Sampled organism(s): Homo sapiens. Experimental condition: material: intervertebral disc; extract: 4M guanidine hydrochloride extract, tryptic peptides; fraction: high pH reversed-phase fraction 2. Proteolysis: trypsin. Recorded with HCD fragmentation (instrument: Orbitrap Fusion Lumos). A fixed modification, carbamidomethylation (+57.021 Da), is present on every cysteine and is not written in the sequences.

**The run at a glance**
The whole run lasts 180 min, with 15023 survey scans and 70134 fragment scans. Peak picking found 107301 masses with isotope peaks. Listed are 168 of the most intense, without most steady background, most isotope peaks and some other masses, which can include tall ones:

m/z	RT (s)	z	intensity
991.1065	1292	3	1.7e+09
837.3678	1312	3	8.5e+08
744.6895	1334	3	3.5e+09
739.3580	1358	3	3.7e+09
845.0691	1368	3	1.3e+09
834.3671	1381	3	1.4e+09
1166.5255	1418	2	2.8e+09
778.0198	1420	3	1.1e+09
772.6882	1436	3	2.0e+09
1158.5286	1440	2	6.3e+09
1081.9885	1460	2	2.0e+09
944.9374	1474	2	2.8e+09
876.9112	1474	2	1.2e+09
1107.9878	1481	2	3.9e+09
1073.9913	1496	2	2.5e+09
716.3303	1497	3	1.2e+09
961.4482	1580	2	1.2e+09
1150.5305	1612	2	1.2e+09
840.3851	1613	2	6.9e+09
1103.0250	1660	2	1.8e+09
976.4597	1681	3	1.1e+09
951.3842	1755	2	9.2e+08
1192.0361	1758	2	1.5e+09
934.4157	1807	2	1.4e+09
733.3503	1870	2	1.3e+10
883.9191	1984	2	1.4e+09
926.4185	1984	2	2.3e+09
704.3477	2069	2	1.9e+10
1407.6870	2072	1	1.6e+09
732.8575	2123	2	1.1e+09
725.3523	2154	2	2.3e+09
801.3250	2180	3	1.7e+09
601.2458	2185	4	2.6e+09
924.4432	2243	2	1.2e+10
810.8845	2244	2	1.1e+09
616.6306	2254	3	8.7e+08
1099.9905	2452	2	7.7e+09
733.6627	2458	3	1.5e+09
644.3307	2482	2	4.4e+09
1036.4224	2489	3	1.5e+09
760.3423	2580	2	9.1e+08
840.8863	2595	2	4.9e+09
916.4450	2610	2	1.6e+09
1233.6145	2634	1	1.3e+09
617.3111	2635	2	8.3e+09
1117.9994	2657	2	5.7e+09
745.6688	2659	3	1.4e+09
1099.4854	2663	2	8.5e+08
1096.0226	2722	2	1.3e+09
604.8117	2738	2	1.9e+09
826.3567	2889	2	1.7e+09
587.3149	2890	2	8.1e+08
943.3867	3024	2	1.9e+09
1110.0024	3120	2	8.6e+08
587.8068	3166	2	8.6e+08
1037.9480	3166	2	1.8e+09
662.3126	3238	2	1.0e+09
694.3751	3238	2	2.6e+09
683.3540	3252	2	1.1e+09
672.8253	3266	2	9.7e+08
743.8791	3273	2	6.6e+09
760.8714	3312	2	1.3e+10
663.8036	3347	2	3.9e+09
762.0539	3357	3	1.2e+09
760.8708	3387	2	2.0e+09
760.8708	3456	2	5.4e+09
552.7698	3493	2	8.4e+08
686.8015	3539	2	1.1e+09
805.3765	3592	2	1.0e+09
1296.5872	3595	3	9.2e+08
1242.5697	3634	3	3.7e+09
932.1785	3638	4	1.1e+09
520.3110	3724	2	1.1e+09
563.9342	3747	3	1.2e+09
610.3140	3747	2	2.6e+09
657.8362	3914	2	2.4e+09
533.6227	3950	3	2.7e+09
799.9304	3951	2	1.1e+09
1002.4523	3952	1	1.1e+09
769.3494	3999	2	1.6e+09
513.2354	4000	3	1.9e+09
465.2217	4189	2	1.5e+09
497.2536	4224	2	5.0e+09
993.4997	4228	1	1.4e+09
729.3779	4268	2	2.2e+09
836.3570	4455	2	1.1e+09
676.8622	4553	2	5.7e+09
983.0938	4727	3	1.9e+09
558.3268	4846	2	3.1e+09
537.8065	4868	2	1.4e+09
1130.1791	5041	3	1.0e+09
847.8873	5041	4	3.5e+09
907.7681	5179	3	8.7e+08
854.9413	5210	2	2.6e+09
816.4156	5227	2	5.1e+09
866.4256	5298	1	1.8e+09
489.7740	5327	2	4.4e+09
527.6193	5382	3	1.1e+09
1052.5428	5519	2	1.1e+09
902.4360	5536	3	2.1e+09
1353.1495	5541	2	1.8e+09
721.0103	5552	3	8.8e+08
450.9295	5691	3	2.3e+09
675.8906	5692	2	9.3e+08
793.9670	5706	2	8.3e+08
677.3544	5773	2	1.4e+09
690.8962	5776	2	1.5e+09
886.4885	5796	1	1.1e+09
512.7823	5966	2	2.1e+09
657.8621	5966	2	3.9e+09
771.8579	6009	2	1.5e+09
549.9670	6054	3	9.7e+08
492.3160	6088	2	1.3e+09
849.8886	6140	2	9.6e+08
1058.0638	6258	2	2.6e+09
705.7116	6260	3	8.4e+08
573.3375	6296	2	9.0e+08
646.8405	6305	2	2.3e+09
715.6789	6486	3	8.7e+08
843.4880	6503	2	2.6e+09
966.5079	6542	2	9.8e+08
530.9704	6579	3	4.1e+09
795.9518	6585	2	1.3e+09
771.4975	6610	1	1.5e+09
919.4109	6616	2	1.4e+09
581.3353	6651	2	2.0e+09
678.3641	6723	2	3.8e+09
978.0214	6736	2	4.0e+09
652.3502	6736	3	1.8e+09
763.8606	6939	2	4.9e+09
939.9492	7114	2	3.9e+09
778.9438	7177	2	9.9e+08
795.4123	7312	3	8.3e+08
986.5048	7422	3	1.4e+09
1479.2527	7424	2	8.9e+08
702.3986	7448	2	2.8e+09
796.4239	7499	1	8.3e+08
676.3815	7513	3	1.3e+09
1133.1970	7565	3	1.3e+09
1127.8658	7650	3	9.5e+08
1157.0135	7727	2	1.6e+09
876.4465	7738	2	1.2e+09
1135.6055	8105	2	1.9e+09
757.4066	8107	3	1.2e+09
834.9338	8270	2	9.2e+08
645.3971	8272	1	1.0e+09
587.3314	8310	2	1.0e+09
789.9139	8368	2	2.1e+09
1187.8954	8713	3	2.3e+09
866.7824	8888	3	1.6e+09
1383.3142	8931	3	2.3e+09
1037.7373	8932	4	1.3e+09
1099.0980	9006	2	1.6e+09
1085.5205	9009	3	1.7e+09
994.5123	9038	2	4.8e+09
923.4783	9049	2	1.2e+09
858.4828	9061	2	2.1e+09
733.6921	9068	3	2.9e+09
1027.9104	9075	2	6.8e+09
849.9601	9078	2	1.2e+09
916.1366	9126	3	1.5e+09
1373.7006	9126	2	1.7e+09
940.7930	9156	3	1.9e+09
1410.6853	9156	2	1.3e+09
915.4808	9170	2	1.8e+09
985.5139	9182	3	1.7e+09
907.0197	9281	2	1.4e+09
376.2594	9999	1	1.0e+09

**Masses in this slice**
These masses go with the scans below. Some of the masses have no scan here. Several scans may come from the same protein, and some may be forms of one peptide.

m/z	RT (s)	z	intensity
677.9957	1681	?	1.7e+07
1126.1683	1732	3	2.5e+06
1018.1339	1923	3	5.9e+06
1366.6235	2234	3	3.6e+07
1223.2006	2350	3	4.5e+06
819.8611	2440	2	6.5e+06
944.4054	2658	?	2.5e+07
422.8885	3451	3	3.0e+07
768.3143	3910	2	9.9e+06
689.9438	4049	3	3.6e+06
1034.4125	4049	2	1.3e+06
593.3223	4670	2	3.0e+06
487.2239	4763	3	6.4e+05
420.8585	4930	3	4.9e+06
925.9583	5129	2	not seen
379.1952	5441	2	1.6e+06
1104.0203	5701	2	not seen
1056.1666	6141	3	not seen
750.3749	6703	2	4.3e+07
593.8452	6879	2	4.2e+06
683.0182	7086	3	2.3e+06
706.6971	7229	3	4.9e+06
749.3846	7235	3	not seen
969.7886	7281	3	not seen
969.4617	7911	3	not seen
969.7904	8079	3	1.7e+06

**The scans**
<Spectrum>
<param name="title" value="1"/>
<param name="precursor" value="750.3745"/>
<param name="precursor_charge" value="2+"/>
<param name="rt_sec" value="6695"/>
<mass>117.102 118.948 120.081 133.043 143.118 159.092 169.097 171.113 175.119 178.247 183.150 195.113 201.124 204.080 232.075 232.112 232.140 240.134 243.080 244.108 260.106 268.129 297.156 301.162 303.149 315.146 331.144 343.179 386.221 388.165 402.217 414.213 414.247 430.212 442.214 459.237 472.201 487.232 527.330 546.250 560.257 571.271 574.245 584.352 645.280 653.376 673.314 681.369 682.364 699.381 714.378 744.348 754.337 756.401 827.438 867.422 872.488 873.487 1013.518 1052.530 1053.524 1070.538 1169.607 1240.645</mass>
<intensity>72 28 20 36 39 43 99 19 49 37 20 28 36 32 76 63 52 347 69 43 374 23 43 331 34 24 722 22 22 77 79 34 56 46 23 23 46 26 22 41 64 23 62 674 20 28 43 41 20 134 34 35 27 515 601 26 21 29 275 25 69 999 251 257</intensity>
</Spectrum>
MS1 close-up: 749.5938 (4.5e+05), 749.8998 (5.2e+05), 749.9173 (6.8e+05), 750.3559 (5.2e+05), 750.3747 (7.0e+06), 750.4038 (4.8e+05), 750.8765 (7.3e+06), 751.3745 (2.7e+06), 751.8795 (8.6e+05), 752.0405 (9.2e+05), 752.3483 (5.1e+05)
Identified fragments: nothing assigned
Candidate peptides: no peptide assigned

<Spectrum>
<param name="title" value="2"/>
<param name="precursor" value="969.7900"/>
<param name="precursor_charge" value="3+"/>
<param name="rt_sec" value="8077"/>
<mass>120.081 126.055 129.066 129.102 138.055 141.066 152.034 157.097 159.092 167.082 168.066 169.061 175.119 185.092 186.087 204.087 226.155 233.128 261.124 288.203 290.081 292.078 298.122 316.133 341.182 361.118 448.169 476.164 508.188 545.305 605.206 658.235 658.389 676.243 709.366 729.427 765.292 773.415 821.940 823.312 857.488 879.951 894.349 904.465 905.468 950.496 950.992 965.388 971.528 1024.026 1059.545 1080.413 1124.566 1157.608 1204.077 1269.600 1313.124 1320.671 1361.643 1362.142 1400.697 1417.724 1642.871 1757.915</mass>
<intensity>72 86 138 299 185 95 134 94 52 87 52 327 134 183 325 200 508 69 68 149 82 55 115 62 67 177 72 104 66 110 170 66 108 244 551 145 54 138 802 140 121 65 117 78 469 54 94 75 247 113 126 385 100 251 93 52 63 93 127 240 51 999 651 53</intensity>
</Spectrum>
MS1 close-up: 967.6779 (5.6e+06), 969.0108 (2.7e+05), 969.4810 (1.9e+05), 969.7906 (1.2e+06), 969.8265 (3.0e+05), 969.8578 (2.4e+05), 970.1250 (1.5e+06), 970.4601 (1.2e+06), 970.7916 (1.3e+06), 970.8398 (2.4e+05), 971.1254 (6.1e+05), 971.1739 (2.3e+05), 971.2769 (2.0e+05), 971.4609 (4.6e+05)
Identified fragments:
m/z 120.081: immonium F
m/z 157.097: internal-PS-CO
m/z 159.092: immonium W
m/z 167.082: internal-PS-H2O
m/z 169.061: b2-NH3+
m/z 175.119: y1+
m/z 185.092: internal-PS
m/z 186.087: b2+
m/z 226.155: internal-PK
m/z 233.128: internal-PY-CO
m/z 261.124: internal-PY
m/z 288.203: y2+
m/z 290.081: internal-CQ[+0.9840]
m/z 292.078: internal-MC
m/z 298.122: internal-PSM-H2O
m/z 316.133: internal-PSM
m/z 341.182: internal-DPK
m/z 361.118: internal-CQ[+0.9840]A
m/z 476.164: internal-PSMC
m/z 508.188: internal-CQ[+0.9840]AF
m/z 545.305: y4+
m/z 605.206: internal-PSMCQ[+0.9840]
m/z 658.389: y5+
m/z 676.243: internal-PSMCQ[+0.9840]A
m/z 709.366: y11++
m/z 729.427: y6+
m/z 773.415: y12++
m/z 821.940: y13++
m/z 857.488: y7+
m/z 950.496: y16++
m/z 950.992: y16++ M+1
m/z 971.528: y8+
m/z 1024.026: y17++
m/z 1059.545: y18++
m/z 1157.608: y9+
m/z 1204.077: y20++
m/z 1269.600: y21++
m/z 1313.124: y22++
m/z 1320.671: y10+
m/z 1361.643: y23++
m/z 1362.142: y23++ M+1
m/z 1400.697: y11-NH3+
m/z 1417.724: y11+
m/z 1642.871: y13+
Candidate peptides: {"GQPSMCQ[+0.9840]AFAADPKPYWNQALQELR": "confident, 99%"}
Source protein: Fibroblast growth factor-binding protein 2 (FGFBP2, Q9BYJ0)

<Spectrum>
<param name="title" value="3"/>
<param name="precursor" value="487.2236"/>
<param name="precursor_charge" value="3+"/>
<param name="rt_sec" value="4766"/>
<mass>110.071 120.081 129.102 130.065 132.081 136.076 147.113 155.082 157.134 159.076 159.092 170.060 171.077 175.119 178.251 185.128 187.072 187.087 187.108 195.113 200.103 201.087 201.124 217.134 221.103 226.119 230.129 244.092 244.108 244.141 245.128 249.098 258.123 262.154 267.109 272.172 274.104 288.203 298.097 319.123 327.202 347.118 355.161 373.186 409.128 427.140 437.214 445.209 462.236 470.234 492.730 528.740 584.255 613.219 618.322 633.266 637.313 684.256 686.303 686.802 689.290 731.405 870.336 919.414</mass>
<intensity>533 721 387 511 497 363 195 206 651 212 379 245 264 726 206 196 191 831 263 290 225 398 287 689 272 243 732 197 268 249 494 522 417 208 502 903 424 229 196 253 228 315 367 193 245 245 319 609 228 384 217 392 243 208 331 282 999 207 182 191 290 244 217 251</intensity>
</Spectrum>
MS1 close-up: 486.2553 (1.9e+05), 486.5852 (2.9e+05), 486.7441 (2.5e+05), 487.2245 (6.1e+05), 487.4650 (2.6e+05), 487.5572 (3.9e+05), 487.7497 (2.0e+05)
Identified fragments:
m/z 110.071: immonium H
m/z 120.081: immonium F
m/z 159.092: immonium W
m/z 200.103: y2-H2O+
m/z 201.087: y2-NH3+
m/z 230.129: a2+
m/z 258.123: b2+
m/z 373.186: internal-PFQ
m/z 409.128: internal-EHC-H2O
m/z 427.140: internal-EHC
m/z 445.209: y4-NH3+
m/z 462.236: y4+
m/z 528.740: y8-NH3++
m/z 613.219: internal-WEHC
m/z 684.256: b5+
m/z 686.303: y10-NH3++
m/z 686.802: y10-NH3++ M+1
m/z 870.336: b6+
m/z 919.414: y7-NH3+
Candidate peptides: {"AWEHCWKPFQA": "leaning, 80%"}
Source protein: Fibroblast growth factor-binding protein 2 (FGFBP2, Q9BYJ0), if the peptide is right

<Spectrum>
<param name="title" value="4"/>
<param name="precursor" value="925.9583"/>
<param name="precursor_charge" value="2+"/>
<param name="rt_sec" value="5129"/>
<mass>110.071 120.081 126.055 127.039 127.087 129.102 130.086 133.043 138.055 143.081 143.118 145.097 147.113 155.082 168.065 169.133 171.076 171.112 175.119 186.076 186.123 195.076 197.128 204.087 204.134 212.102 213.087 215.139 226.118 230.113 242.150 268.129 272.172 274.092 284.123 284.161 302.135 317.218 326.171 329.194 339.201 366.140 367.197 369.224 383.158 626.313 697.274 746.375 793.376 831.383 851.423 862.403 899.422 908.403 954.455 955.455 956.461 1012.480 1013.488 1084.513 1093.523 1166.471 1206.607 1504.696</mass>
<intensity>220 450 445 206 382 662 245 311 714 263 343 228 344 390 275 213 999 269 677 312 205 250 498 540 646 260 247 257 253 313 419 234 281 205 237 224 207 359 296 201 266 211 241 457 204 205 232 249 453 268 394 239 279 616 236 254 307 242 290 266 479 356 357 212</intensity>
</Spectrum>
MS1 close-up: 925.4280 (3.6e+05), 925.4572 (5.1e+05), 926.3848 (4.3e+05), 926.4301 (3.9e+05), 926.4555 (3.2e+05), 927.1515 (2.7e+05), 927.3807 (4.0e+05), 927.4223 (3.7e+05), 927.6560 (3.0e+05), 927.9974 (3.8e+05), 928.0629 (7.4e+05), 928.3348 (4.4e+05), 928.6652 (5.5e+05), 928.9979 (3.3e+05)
Identified fragments:
m/z 129.102: y1-H2O+
m/z 130.086: y1-NH3+
m/z 147.113: y1+
m/z 186.123: y2-H2O+
m/z 197.128: b2-H2O+
m/z 204.134: y2+
m/z 215.139: b2+
m/z 284.123: internal-TEA-H2O
m/z 302.135: internal-TEA
m/z 317.218: y3+
m/z 326.171: b3-H2O+
m/z 626.313: b6-H2O+
m/z 793.376: y7+
m/z 908.403: y8+
m/z 1093.523: y10+
m/z 1206.607: y11+
Candidate peptides: {"LTEATQLGKDSMEELGK as its M+1 isotope": "leaning, 65%", "LTEATQ[+0.9840]LGKDSMEELGK": "doubtful, 25%"}
Source protein: Fibroblast growth factor-binding protein 2 (FGFBP2, Q9BYJ0)

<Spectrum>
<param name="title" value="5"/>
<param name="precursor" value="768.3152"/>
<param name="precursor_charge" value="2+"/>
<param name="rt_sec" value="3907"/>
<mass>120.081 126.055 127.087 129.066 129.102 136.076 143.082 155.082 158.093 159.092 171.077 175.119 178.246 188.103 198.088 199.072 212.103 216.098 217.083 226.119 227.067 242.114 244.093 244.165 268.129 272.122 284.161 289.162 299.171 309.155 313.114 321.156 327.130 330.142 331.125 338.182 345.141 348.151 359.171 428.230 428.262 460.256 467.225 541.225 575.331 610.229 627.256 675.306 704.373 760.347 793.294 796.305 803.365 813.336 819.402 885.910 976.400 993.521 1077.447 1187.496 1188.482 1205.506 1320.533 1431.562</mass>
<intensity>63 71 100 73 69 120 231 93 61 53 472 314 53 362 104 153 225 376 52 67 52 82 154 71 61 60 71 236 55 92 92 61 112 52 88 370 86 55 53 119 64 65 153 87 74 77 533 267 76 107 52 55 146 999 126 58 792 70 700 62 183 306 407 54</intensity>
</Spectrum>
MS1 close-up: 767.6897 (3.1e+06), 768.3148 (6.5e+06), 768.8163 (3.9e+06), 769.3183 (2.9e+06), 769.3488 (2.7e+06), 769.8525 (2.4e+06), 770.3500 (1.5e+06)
Identified fragments:
m/z 136.076: immonium Y
m/z 158.093: y1-NH3+
m/z 159.092: immonium W
m/z 175.119: y1+
m/z 188.103: a2+
m/z 198.088: b2-H2O+
m/z 199.072: b2-NH3+
m/z 216.098: b2+
m/z 217.083: internal-TD
m/z 244.093: internal-DQ
m/z 313.114: b3-H2O+
m/z 321.156: y2-NH3+
m/z 327.130: internal-TDQ-H2O
m/z 331.125: b3+
m/z 338.182: y2+
m/z 345.141: internal-TDQ
m/z 467.225: y3+
m/z 610.229: y4-NH3+
m/z 627.256: y4+
m/z 796.305: y5-NH3+
m/z 813.336: y5+
m/z 976.400: y6+
m/z 1077.447: y7+
m/z 1187.496: y8-H2O+
m/z 1188.482: y8-NH3+
m/z 1205.506: y8+
m/z 1320.533: y9+
Candidate peptides: {"NTDQTYWCEYR": "confident, 99%"}
Source protein: Fibroblast growth factor-binding protein 2 (FGFBP2, Q9BYJ0)

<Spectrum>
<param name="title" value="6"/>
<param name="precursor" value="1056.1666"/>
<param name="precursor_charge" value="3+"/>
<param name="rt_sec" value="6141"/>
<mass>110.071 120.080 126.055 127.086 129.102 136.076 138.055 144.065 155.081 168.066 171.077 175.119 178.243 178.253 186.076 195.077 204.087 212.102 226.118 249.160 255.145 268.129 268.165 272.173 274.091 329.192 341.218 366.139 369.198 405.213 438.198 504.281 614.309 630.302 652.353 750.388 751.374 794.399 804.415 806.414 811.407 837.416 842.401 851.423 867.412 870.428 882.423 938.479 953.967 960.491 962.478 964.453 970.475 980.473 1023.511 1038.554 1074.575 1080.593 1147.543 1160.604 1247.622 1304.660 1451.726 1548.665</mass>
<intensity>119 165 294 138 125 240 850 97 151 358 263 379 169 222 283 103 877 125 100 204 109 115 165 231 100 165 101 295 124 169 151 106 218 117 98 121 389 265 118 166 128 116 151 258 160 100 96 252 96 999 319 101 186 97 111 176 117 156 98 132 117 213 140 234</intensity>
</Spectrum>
Identified fragments: nothing assigned
Candidate peptides: no peptide assigned

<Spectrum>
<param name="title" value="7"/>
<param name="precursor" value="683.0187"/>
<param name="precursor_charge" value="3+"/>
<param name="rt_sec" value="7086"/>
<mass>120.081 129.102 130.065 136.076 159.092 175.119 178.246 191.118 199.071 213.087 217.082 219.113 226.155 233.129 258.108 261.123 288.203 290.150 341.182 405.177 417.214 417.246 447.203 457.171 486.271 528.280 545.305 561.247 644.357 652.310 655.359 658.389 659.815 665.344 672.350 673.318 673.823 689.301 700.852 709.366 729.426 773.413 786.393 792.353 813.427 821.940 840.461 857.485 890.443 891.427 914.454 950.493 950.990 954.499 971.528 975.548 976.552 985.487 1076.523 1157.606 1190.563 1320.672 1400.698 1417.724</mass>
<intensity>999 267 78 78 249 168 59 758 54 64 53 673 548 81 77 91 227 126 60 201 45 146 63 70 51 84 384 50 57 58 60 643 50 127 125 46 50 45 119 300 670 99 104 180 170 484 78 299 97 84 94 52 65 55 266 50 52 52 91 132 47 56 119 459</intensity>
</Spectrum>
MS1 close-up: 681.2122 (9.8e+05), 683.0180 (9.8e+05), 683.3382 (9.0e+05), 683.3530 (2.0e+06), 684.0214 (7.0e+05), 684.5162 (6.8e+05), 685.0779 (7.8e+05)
Against scan 2, the neutral mass is about 860.31 Da lighter. Recurring here: that scan's y8+, y9+, y10+, y11+, y11++, y12++, y13++ and y16++.
Identified fragments:
m/z 120.081: immonium F
m/z 136.076: immonium Y
m/z 159.092: immonium W
m/z 175.119: y1+
m/z 191.118: a2+
m/z 213.087: internal-DP
m/z 219.113: b2+
m/z 226.155: internal-PK
m/z 233.129: internal-PY-CO
m/z 258.108: internal-QE
m/z 261.123: internal-PY
m/z 288.203: y2+
m/z 290.150: b3+
m/z 341.182: internal-DPK
m/z 405.177: b4+
m/z 417.246: y3+
m/z 447.203: internal-PYW
m/z 486.271: y8++
m/z 528.280: y4-NH3+
m/z 545.305: y4+
m/z 561.247: internal-PYWN
m/z 658.389: y5+
m/z 659.815: b11++
m/z 672.350: internal-PKPYW
m/z 689.301: internal-PYWNQ
m/z 700.852: y11-NH3++
m/z 709.366: y11++
m/z 729.426: y6+
m/z 773.413: y12++
m/z 786.393: internal-PKPYWN
m/z 813.427: y13-NH3++
m/z 821.940: y13++
m/z 840.461: y7-NH3+
m/z 857.485: y7+
m/z 890.443: b8+
m/z 950.493: y16++
m/z 950.990: y16++ M+1
m/z 954.499: y8-NH3+
m/z 971.528: y8+
m/z 1076.523: b9+
m/z 1157.606: y9+
m/z 1190.563: b10+
m/z 1320.672: y10+
m/z 1400.698: y11-NH3+
m/z 1417.724: y11+
Candidate peptides: {"FAADPKPYWNQALQELR": "confident, 99%"}
Source protein: Fibroblast growth factor-binding protein 2 (FGFBP2, Q9BYJ0)

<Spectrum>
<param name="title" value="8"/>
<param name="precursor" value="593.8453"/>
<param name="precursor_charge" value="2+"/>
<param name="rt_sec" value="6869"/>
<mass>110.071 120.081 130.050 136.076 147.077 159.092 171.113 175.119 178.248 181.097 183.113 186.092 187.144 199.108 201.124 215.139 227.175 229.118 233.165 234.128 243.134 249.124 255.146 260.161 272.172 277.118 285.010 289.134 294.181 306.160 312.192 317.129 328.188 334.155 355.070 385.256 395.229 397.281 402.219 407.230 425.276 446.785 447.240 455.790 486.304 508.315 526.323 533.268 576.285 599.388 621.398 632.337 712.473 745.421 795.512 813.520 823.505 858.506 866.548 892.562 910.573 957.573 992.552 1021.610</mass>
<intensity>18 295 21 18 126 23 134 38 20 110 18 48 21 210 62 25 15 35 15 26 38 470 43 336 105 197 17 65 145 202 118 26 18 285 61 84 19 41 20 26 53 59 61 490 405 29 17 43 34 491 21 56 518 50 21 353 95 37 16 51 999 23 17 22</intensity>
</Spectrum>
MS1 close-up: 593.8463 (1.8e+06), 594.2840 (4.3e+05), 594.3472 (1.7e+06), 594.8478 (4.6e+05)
Identified fragments:
m/z 120.081: immonium F
m/z 171.113: internal-PT-CO
m/z 175.119: y1+
m/z 181.097: internal-PT-H2O
m/z 187.144: internal-TL-CO
m/z 199.108: internal-PT
m/z 215.139: internal-TL
m/z 227.175: internal-LL
m/z 249.124: a2+
m/z 255.146: y2-NH3+
m/z 272.172: y2+
m/z 277.118: b2+
m/z 294.181: internal-PTL-H2O
m/z 312.192: internal-PTL
m/z 385.256: y3+
m/z 425.276: internal-PTLL
m/z 446.785: y8-H2O++
m/z 455.790: y8++
m/z 486.304: y4+
m/z 526.323: internal-PTLLT
m/z 599.388: y5+
m/z 712.473: y6+
m/z 795.512: y7-H2O+
m/z 813.520: y7+
m/z 892.562: y8-H2O+
m/z 910.573: y8+
m/z 1021.610: y9-H2O+
Candidate peptides: {"FQ[+0.9840]PTLLTLPR": "confident, 98%"}
Source protein: Plasma protease C1 inhibitor (SERPING1, P05155)

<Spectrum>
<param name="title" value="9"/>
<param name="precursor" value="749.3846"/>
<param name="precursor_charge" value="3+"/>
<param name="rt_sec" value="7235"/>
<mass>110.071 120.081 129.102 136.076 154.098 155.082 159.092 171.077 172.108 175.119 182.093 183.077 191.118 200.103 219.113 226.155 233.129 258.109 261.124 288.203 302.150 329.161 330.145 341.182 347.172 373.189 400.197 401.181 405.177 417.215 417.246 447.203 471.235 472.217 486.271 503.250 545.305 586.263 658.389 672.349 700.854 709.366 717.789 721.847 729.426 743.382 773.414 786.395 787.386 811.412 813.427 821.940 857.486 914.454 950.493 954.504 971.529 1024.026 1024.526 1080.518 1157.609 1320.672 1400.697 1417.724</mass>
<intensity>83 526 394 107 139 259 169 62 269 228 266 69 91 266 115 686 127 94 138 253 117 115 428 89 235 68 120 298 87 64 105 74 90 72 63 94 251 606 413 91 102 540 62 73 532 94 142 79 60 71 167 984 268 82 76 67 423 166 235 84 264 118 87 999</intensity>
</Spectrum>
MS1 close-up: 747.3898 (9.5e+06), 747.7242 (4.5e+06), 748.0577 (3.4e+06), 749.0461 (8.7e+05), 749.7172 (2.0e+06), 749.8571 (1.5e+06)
Against scan 7, the neutral mass is about 199.10 Da heavier. Recurring here: that scan's y8++, y9+, y10+, y11+, y11++, y12++, y13++ and y16++.
Identified fragments:
m/z 120.081: immonium F
m/z 136.076: immonium Y
m/z 159.092: immonium W
m/z 172.108: a2+
m/z 175.119: y1+
m/z 182.093: b2-H2O+
m/z 183.077: b2-NH3+
m/z 191.118: internal-AF-CO
m/z 200.103: b2+
m/z 219.113: internal-AF
m/z 226.155: internal-PK
m/z 233.129: internal-PY-CO
m/z 258.109: internal-QE
m/z 261.124: internal-PY
m/z 288.203: y2+
m/z 329.161: b3-H2O+
m/z 330.145: b3-NH3+
m/z 341.182: internal-DPK
m/z 347.172: b3+
m/z 400.197: b4-H2O+
m/z 401.181: b4-NH3+
m/z 405.177: internal-FAAD
m/z 417.246: y3+
m/z 447.203: internal-PYW
m/z 471.235: b5-H2O+
m/z 472.217: b5-NH3+
m/z 486.271: y8++
m/z 545.305: y4+
m/z 586.263: b6-H2O+
m/z 658.389: y5+
m/z 672.349: internal-PKPYW
m/z 700.854: y11-NH3++
m/z 709.366: y11++
m/z 729.426: y6+
m/z 743.382: prec-H2O+++
m/z 773.414: y12++
m/z 786.395: internal-PKPYWN
m/z 811.412: b8-H2O+
m/z 813.427: y13-NH3++
m/z 821.940: y13++
m/z 857.486: y7+
m/z 950.493: y16++
m/z 954.504: y8-NH3+
m/z 971.529: y8+
m/z 1024.026: y17++
m/z 1024.526: y17++ M+1
m/z 1157.609: y9+
m/z 1320.672: y10+
m/z 1400.697: y11-NH3+
m/z 1417.724: y11+
Candidate peptides: {"QAFAADPKPYWNQALQELR": "confident, 99%"}
Source protein: Fibroblast growth factor-binding protein 2 (FGFBP2, Q9BYJ0)

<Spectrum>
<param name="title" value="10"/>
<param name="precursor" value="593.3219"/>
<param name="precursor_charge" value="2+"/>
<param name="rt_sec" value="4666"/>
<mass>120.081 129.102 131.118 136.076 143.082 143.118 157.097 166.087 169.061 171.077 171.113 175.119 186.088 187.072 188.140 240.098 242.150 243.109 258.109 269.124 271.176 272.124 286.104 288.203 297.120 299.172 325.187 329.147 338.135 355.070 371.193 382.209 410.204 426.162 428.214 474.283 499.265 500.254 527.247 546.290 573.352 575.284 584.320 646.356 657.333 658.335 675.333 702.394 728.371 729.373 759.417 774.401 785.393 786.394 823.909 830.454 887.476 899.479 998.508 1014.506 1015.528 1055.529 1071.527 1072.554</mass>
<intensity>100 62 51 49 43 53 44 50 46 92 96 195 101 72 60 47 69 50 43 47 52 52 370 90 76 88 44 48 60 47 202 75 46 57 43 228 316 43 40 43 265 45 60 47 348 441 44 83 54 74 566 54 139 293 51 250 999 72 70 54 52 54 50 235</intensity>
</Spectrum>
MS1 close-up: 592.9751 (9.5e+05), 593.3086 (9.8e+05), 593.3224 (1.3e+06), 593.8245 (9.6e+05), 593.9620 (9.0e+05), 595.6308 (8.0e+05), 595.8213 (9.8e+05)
Identified fragments:
m/z 143.118: a2+
m/z 169.061: internal-GE-H2O
m/z 171.113: b2+
m/z 175.119: y1+
m/z 186.088: internal-GQ
m/z 187.072: internal-GE
m/z 240.098: internal-AGE-H2O
m/z 243.109: internal-GQG
m/z 258.109: internal-AGE
m/z 271.176: a3+
m/z 288.203: y2+
m/z 299.172: b3+
m/z 410.204: b5-NH3+
m/z 474.283: y3+
m/z 499.265: y9-H2O++
m/z 573.352: y4+
m/z 584.320: prec-H2O++
m/z 702.394: y5+
m/z 759.417: y6+
m/z 830.454: y7+
m/z 887.476: y8+
m/z 998.508: y9-NH3+
m/z 1015.528: y9+
m/z 1055.529: y10-NH3+
m/z 1072.554: y10+
Candidate peptides: {"LGQGAGEVWLR": "confident, 99%"}
Source protein: Fibroblast growth factor-binding protein 2 (FGFBP2, Q9BYJ0)

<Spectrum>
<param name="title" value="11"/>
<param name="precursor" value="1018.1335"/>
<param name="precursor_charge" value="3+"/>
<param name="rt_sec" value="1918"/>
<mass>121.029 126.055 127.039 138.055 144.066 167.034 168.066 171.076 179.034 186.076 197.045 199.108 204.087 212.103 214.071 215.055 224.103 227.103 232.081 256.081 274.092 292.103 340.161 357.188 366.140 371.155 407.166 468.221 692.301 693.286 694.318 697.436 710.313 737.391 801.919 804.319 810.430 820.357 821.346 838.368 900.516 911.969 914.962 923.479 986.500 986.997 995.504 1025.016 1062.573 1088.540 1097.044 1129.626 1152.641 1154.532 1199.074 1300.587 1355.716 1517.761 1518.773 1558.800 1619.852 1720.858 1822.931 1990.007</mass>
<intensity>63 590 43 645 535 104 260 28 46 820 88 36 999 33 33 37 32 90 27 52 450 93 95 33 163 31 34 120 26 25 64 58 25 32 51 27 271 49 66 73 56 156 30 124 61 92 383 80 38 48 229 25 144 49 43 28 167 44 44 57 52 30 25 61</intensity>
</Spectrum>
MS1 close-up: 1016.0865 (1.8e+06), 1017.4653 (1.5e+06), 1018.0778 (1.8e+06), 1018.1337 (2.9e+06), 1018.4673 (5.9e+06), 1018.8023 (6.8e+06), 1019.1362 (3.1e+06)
Identified fragments: nothing assigned
Candidate peptides: unidentified

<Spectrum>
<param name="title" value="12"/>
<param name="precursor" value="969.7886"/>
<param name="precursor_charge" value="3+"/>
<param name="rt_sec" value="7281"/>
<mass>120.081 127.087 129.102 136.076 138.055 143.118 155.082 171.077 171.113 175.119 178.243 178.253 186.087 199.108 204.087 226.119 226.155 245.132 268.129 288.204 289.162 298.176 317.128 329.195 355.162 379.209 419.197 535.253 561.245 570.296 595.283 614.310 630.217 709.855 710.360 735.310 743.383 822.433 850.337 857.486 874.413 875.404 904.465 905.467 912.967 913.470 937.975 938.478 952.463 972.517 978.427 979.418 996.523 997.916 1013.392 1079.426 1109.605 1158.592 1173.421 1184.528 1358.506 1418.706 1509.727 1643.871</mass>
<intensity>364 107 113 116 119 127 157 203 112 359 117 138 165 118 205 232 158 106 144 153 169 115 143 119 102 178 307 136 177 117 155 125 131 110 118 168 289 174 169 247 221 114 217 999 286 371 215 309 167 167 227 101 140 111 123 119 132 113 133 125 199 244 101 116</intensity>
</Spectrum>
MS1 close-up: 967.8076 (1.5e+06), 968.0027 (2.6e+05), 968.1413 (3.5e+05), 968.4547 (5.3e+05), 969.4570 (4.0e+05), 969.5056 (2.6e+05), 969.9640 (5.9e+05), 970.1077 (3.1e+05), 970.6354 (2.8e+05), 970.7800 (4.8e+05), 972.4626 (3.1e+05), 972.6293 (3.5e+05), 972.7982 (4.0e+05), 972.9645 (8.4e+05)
The same precursor as scan 2, but 13 min earlier. A modification may sit on another residue here, which would move the fragments between the two sites. Recurring here: scan 2's b2+, y1+, y2+ and y7+.
Identified fragments:
m/z 120.081: immonium F
m/z 136.076: immonium Y
m/z 175.119: y1+
m/z 186.087: b2+
m/z 288.204: y2+
m/z 355.162: internal-AADP
m/z 709.855: y11++
m/z 710.360: y11++ M+1
m/z 822.433: y13++
m/z 857.486: y7+
m/z 972.517: y8+
m/z 1158.592: y9+
m/z 1418.706: y11+
m/z 1643.871: y13+
Candidate peptides: {"GQPSMCQAFAADPKPYWN[+0.9840]QALQELR": "fairly confident, 90%"}
Source protein: Fibroblast growth factor-binding protein 2 (FGFBP2, Q9BYJ0)

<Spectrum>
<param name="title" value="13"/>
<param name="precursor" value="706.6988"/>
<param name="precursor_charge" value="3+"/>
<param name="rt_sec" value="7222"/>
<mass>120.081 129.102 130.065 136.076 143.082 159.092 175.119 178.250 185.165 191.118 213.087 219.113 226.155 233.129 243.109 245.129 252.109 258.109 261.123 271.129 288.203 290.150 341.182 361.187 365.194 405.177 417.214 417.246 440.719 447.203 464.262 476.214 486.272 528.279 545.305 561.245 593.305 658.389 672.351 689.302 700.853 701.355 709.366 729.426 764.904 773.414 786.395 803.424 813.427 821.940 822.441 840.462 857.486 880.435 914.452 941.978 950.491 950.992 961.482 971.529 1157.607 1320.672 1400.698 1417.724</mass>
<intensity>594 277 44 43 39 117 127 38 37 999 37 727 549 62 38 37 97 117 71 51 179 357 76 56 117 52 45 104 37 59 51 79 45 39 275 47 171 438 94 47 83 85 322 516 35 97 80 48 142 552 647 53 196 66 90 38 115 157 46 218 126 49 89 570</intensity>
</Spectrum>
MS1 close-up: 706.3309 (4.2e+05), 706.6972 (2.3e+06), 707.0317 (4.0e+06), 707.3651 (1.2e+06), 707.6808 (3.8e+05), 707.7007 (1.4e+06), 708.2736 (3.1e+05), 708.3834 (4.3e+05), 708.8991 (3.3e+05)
Relative to scan 7, this peptide measures about 71.04 Da heavier. Shared peaks include that scan's y8++, y9+, y10+, y11+, y11++, y12++, y13++ and y16++. Moved by the same mass: that scan's b2+ to 290.150 (b3+ here), b3+ to 361.187 (b4+ here), b4+ to 476.214 (b5+ here), b8+ to 961.482 (b9+ here).
Identified fragments:
m/z 120.081: immonium F
m/z 136.076: immonium Y
m/z 143.082: internal-AA
m/z 159.092: immonium W
m/z 175.119: y1+
m/z 191.118: a2+
m/z 213.087: internal-DP
m/z 219.113: b2+
m/z 226.155: internal-PK
m/z 233.129: internal-PY-CO
m/z 243.109: internal-NQ
m/z 258.109: internal-QE
m/z 261.123: internal-PY
m/z 288.203: y2+
m/z 290.150: b3+
m/z 341.182: internal-DPK
m/z 361.187: b4+
m/z 405.177: internal-FAAD
m/z 417.246: y3+
m/z 447.203: internal-PYW
m/z 476.214: b5+
m/z 486.272: y8++
m/z 528.279: y4-NH3+
m/z 545.305: y4+
m/z 561.245: internal-PYWN
m/z 658.389: y5+
m/z 672.351: internal-PKPYW
m/z 689.302: internal-PYWNQ
m/z 700.853: y11-NH3++
m/z 701.355: y11-NH3++ M+1
m/z 709.366: y11++
m/z 729.426: y6+
m/z 764.904: y12-NH3++
m/z 773.414: y12++
m/z 786.395: internal-PKPYWN
m/z 813.427: y13-NH3++
m/z 821.940: y13++
m/z 822.441: y13++ M+1
m/z 840.462: y7-NH3+
m/z 857.486: y7+
m/z 941.978: y16-NH3++
m/z 950.491: y16++
m/z 950.992: y16++ M+1
m/z 961.482: b9+
m/z 971.529: y8+
m/z 1157.607: y9+
m/z 1320.672: y10+
m/z 1400.698: y11-NH3+
m/z 1417.724: y11+
Candidate peptides: {"AFAADPKPYWNQALQELR": "confident, 99%"}
Source protein: Fibroblast growth factor-binding protein 2 (FGFBP2, Q9BYJ0)

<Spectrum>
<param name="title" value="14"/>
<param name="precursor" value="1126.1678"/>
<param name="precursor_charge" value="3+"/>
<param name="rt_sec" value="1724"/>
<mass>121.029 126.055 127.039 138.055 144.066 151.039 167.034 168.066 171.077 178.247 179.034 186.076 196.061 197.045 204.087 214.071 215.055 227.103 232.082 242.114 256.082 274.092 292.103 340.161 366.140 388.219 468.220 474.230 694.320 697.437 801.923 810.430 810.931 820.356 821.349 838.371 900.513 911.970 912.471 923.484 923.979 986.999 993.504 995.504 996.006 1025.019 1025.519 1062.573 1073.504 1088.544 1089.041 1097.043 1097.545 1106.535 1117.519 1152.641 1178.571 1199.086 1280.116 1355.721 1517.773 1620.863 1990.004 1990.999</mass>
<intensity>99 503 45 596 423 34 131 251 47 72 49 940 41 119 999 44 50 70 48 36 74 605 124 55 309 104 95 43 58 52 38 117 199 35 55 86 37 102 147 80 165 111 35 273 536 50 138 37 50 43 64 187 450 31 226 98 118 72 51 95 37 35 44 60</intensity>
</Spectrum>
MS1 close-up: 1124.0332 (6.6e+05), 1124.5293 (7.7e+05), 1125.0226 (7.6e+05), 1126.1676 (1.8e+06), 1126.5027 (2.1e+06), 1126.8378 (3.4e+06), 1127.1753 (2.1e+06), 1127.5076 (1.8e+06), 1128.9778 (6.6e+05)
Identified fragments: nothing assigned
Candidate peptides: not identified

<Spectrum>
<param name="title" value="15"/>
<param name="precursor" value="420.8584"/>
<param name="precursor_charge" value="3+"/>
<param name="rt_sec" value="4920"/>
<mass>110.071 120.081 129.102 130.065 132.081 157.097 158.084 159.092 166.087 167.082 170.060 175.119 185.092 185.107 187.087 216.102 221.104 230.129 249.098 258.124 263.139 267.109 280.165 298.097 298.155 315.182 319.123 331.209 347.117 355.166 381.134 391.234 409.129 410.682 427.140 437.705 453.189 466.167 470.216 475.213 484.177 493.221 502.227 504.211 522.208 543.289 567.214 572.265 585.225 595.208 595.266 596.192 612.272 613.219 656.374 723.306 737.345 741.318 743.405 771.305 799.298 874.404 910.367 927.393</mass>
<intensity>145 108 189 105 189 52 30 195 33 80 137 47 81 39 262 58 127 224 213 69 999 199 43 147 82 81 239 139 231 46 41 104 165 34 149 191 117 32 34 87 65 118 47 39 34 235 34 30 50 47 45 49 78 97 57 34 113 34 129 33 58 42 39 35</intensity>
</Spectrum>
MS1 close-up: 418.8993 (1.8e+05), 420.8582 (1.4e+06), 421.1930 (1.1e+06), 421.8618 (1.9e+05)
Identified fragments:
m/z 110.071: immonium H
m/z 120.081: immonium F
m/z 159.092: immonium W
m/z 166.087: y1+
m/z 230.129: a2+
m/z 258.124: b2+
m/z 263.139: y2+
m/z 391.234: y3+
m/z 409.129: internal-EHC-H2O
m/z 427.140: internal-EHC
m/z 437.705: y6++
m/z 453.189: internal-WEH
m/z 475.213: internal-CWK
m/z 484.177: internal-HCW
m/z 493.221: y7-H2O++
m/z 502.227: y7++
m/z 572.265: internal-CWKP
m/z 595.266: y8++
m/z 612.272: internal-HCWK
m/z 613.219: internal-WEHC
m/z 737.345: y5+
m/z 874.404: y6+
Candidate peptides: {"AWEHCWKPF": "confident, 99%"}
Source protein: Fibroblast growth factor-binding protein 2 (FGFBP2, Q9BYJ0)

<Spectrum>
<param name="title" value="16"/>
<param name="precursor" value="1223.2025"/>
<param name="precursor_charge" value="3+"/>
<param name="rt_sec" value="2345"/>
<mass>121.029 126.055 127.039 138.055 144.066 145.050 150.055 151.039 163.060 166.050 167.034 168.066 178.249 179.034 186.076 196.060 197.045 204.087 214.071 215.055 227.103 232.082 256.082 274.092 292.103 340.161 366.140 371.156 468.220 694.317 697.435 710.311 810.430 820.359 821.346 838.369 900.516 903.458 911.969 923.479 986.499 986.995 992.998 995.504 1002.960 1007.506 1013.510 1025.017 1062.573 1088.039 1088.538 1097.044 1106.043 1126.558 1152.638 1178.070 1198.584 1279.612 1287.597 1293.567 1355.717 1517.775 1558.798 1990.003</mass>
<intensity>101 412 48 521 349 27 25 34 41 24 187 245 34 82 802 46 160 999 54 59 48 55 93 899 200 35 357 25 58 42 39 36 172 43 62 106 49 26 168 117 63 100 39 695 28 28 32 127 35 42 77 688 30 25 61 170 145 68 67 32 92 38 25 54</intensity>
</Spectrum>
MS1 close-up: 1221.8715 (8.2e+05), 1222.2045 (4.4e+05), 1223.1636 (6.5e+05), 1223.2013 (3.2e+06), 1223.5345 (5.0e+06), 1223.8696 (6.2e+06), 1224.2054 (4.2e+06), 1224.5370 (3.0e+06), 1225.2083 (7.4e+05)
Identified fragments: nothing assigned
Candidate peptides: not identified

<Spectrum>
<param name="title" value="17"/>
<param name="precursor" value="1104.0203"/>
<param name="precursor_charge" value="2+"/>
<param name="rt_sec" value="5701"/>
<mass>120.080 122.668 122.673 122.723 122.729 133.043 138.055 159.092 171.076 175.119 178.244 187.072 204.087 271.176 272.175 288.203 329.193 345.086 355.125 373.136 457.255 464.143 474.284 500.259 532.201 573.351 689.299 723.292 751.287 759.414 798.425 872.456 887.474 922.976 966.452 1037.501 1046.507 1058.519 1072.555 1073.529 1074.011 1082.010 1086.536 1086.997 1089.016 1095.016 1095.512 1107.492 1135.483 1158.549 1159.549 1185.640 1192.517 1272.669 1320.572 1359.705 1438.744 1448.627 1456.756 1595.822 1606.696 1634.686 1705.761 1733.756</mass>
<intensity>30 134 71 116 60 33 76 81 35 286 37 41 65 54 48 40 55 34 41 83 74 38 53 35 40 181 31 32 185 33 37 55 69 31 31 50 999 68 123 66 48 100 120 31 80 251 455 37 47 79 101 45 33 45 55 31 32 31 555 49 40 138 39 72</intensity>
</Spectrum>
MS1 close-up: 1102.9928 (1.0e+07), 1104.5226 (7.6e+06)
Against scan 10, this peptide measures about 1021.40 Da heavier. The peaks in common include scan 10's y1+, y2+, y3+, y4+, y6+, y8+ and y10+. Shifted by that mass: that scan's b2+ to 1192.517 (b11+ here), b3+ to 1320.572 (b12+ here).
Identified fragments:
m/z 133.043: immonium C(cam)
m/z 159.092: immonium W
m/z 175.119: y1+
m/z 187.072: internal-GE
m/z 271.176: y2-NH3+
m/z 288.203: y2+
m/z 345.086: b3-H2O+
m/z 457.255: y3-NH3+
m/z 464.143: b4+
m/z 474.284: y3+
m/z 573.351: y4+
m/z 689.299: b13++
m/z 723.292: a6+
m/z 751.287: b6+
m/z 759.414: y6+
m/z 798.425: y15-NH3++
m/z 872.456: y16++
m/z 887.474: y8+
m/z 922.976: y17++
m/z 1037.501: y19-H2O++
m/z 1046.507: y19++
m/z 1072.555: y10+
m/z 1095.016: prec-H2O++
m/z 1095.512: prec-NH3++
m/z 1107.492: a10+
m/z 1135.483: b10+
m/z 1185.640: y11+
m/z 1192.517: b11+
m/z 1272.669: y12+
m/z 1320.572: b12+
m/z 1359.705: y13+
m/z 1438.744: y14-H2O+
m/z 1448.627: b14+
m/z 1456.756: y14+
m/z 1595.822: y15-NH3+
m/z 1606.696: a16+
m/z 1634.686: b16+
m/z 1705.761: a17+
m/z 1733.756: b17+
Candidate peptides: {"DSCTMRPSSLGQGAGEVWLR": "confident, 99%"}
Source protein: Fibroblast growth factor-binding protein 2 (FGFBP2, Q9BYJ0)

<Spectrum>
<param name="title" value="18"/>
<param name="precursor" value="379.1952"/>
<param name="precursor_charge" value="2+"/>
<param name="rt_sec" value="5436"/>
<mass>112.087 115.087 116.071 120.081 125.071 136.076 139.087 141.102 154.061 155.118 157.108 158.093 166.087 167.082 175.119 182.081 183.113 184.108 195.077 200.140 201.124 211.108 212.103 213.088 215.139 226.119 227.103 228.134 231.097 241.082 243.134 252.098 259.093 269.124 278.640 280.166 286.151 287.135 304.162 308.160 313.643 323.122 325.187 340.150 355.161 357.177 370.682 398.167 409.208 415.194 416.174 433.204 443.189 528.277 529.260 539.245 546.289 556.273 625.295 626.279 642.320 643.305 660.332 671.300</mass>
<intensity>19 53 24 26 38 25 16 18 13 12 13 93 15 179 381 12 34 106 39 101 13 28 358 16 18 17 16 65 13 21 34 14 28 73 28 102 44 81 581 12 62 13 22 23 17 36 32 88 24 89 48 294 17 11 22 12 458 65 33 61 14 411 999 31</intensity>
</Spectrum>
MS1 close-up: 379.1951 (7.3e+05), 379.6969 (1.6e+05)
Identified fragments:
m/z 112.087: immonium R-NH3
m/z 157.108: y1-H2O+
m/z 158.093: y1-NH3+
m/z 175.119: y1+
m/z 200.140: a3+
m/z 228.134: b3+
m/z 286.151: y2-H2O+
m/z 287.135: y2-NH3+
m/z 304.162: y2+
m/z 325.187: b4+
m/z 370.682: prec-NH3++
m/z 415.194: y3-H2O+
m/z 416.174: y3-NH3+
m/z 433.204: y3+
Candidate peptides: {"GGLPEER": "fairly confident, 85%"}
Source protein: Homeobox protein Hox-D10 (HOXD10, P28358)

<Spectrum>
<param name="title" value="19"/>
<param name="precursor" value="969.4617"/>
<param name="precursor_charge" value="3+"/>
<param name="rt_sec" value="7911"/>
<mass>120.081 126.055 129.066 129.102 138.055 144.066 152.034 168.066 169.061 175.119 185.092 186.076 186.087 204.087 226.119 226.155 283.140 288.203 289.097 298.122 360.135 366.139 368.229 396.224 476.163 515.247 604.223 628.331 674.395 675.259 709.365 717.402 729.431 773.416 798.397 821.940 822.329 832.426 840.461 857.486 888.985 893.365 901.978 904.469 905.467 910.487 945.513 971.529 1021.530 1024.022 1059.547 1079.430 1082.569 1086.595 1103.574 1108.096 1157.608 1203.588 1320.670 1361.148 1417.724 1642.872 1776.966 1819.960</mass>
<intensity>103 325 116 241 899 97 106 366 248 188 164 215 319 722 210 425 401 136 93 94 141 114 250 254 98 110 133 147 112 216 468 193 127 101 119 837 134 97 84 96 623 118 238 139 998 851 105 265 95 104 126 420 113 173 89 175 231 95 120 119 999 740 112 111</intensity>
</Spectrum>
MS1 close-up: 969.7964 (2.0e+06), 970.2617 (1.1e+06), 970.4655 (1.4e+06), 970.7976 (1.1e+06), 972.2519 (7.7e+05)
Against scan 12, the neutral mass is about 0.98 Da lighter. Recurring here: that scan's b2+, y1+, y2+ and y7+. Moved by the same mass, divided by the ion's charge: scan 12's y8+ to 971.529, y9+ to 1157.608, y11+ to 1417.724, y11++ to 709.365, y13+ to 1642.872.
Identified fragments:
m/z 120.081: immonium F
m/z 169.061: b2-NH3+
m/z 175.119: y1+
m/z 186.087: b2+
m/z 283.140: b3+
m/z 288.203: y2+
m/z 360.135: internal-CQA
m/z 476.163: internal-PSMC
m/z 604.223: internal-PSMCQ
m/z 675.259: internal-PSMCQA
m/z 709.365: y11++
m/z 729.431: y6+
m/z 773.416: y12++
m/z 821.940: y13++
m/z 840.461: y7-NH3+
m/z 857.486: y7+
m/z 971.529: y8+
m/z 1024.022: y17++
m/z 1059.547: y18++
m/z 1157.608: y9+
m/z 1203.588: y20++
m/z 1320.670: y10+
m/z 1361.148: y23++
m/z 1417.724: y11+
m/z 1642.872: y13+
Candidate peptides: {"GQPSMCQAFAADPKPYWNQALQELR": "confident, 99%"}
Source protein: Fibroblast growth factor-binding protein 2 (FGFBP2, Q9BYJ0)

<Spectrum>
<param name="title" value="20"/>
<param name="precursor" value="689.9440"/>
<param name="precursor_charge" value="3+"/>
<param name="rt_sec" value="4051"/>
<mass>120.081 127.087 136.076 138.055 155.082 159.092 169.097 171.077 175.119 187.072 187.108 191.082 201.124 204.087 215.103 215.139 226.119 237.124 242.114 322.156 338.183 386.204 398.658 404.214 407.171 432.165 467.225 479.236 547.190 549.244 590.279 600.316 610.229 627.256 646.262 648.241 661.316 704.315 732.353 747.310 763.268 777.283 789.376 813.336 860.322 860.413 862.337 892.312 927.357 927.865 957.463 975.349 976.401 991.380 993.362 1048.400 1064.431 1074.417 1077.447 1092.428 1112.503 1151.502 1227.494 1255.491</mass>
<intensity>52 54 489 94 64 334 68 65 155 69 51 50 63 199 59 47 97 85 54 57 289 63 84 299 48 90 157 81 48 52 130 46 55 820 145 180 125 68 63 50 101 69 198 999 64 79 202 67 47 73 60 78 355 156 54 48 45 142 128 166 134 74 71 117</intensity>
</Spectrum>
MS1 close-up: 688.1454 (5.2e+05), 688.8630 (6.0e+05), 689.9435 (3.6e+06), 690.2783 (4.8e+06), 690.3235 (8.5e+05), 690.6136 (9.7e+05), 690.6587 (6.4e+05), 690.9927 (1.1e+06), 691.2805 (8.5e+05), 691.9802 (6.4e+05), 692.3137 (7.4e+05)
Relative to scan 5, the neutral mass is about 532.19 Da heavier. Shared peaks include that scan's y1+, y2+, y3+, y4+, y5+, y6+ and y7+.
Identified fragments:
m/z 136.076: immonium Y
m/z 159.092: immonium W
m/z 175.119: y1+
m/z 187.108: a2+
m/z 215.103: b2+
m/z 338.183: y2+
m/z 398.658: y5-NH3++
m/z 407.171: y5++
m/z 432.165: internal-DCR
m/z 467.225: y3+
m/z 547.190: internal-DCRN[+0.9840]
m/z 610.229: y4-NH3+
m/z 627.256: y4+
m/z 646.262: b5+
m/z 747.310: b6+
m/z 813.336: y5+
m/z 862.337: b7+
m/z 927.357: y13++
m/z 927.865: y13++ M+1
m/z 976.401: y6+
m/z 991.380: b8+
m/z 1064.431: a9+
m/z 1074.417: b9-H2O+
m/z 1077.447: y7+
m/z 1092.428: b9+
m/z 1227.494: a10+
m/z 1255.491: b10+
Candidate peptides: {"VDCRN[+0.9840]TDQ[+0.9840]TYWCEYR": "confident, 99%"}
Source protein: Fibroblast growth factor-binding protein 2 (FGFBP2, Q9BYJ0)

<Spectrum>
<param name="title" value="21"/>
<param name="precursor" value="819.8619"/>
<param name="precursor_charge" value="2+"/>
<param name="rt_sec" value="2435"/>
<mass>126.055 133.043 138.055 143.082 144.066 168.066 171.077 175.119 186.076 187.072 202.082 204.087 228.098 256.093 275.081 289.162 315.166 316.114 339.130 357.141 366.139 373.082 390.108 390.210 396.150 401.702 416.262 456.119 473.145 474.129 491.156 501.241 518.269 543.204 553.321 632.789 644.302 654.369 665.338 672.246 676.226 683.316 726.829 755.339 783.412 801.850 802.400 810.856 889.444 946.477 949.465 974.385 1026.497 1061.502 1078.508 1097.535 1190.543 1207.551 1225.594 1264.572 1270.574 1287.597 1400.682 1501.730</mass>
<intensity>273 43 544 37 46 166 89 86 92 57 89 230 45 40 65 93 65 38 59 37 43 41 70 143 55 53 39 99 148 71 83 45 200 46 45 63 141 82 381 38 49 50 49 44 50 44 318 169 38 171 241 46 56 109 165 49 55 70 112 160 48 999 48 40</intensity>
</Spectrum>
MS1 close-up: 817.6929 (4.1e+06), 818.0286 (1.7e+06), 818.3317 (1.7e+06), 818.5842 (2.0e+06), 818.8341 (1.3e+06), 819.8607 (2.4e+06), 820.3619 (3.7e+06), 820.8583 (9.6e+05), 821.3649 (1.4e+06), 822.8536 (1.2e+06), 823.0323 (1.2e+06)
Identified fragments:
m/z 175.119: y1+
m/z 187.072: b2+
m/z 256.093: b3-H2O+
m/z 289.162: y3+
m/z 316.114: internal-GEE
m/z 357.141: b4-H2O+
m/z 390.210: y4+
m/z 401.702: y7++
m/z 501.241: y5-NH3+
m/z 518.269: y5+
m/z 543.204: b6-H2O+
m/z 632.789: y11++
m/z 665.338: y6+
m/z 672.246: b7-H2O+
m/z 683.316: y12++
m/z 726.829: y13++
m/z 755.339: y14++
m/z 802.400: y7+
m/z 810.856: prec-H2O++
m/z 949.465: y8+
m/z 974.385: b9+
m/z 1078.508: y9+
m/z 1207.551: y10+
m/z 1264.572: y11+
Candidate peptides: {"Q[+0.9840]GSTGEEFHFQTGGR": "confident, 99%"}
Source protein: Fibroblast growth factor-binding protein 2 (FGFBP2, Q9BYJ0)

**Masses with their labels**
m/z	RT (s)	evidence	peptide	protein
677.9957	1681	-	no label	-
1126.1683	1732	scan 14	no label	-
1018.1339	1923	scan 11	no label	-
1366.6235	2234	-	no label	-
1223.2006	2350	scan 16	no label	-
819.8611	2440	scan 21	Q[+0.9840]GSTGEEFHFQTGGR	FGFBP2
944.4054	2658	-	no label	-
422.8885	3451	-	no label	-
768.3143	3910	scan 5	NTDQTYWCEYR	FGFBP2
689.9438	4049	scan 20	VDCRN[+0.9840]TDQ[+0.9840]TYWCEYR	FGFBP2
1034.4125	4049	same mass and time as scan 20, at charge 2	VDCRN[+0.9840]TDQ[+0.9840]TYWCEYR	FGFBP2
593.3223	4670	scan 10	LGQGAGEVWLR	FGFBP2
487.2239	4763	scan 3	AWEHCWKPFQA (uncertain)	FGFBP2, if the peptide is right
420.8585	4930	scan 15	AWEHCWKPF	FGFBP2
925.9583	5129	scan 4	LTEATQLGKDSMEELGK as its M+1 isotope (uncertain)	FGFBP2
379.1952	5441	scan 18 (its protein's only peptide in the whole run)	GGLPEER	HOXD10 (rests on one peptide)
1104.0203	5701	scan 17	DSCTMRPSSLGQGAGEVWLR	FGFBP2
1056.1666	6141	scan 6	no label	-
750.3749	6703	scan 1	no label	-
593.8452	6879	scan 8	FQ[+0.9840]PTLLTLPR	SERPING1
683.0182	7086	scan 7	FAADPKPYWNQALQELR	FGFBP2
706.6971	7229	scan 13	AFAADPKPYWNQALQELR	FGFBP2
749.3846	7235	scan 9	QAFAADPKPYWNQALQELR	FGFBP2
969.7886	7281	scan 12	GQPSMCQAFAADPKPYWN[+0.9840]QALQELR	FGFBP2
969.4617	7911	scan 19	GQPSMCQAFAADPKPYWNQALQELR	FGFBP2
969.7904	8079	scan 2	GQPSMCQ[+0.9840]AFAADPKPYWNQALQELR	FGFBP2

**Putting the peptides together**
- Scans 2, 4, 5, 7, 9, 10, 12, 13, 15, 17, 19, 20 and 21: 11 peptides of Fibroblast growth factor-binding protein 2 (FGFBP2, Q9BYJ0). These scans cover residues 26-100, 158-174 and 202-210 of its 223 residues. Scan 3 may belong here too.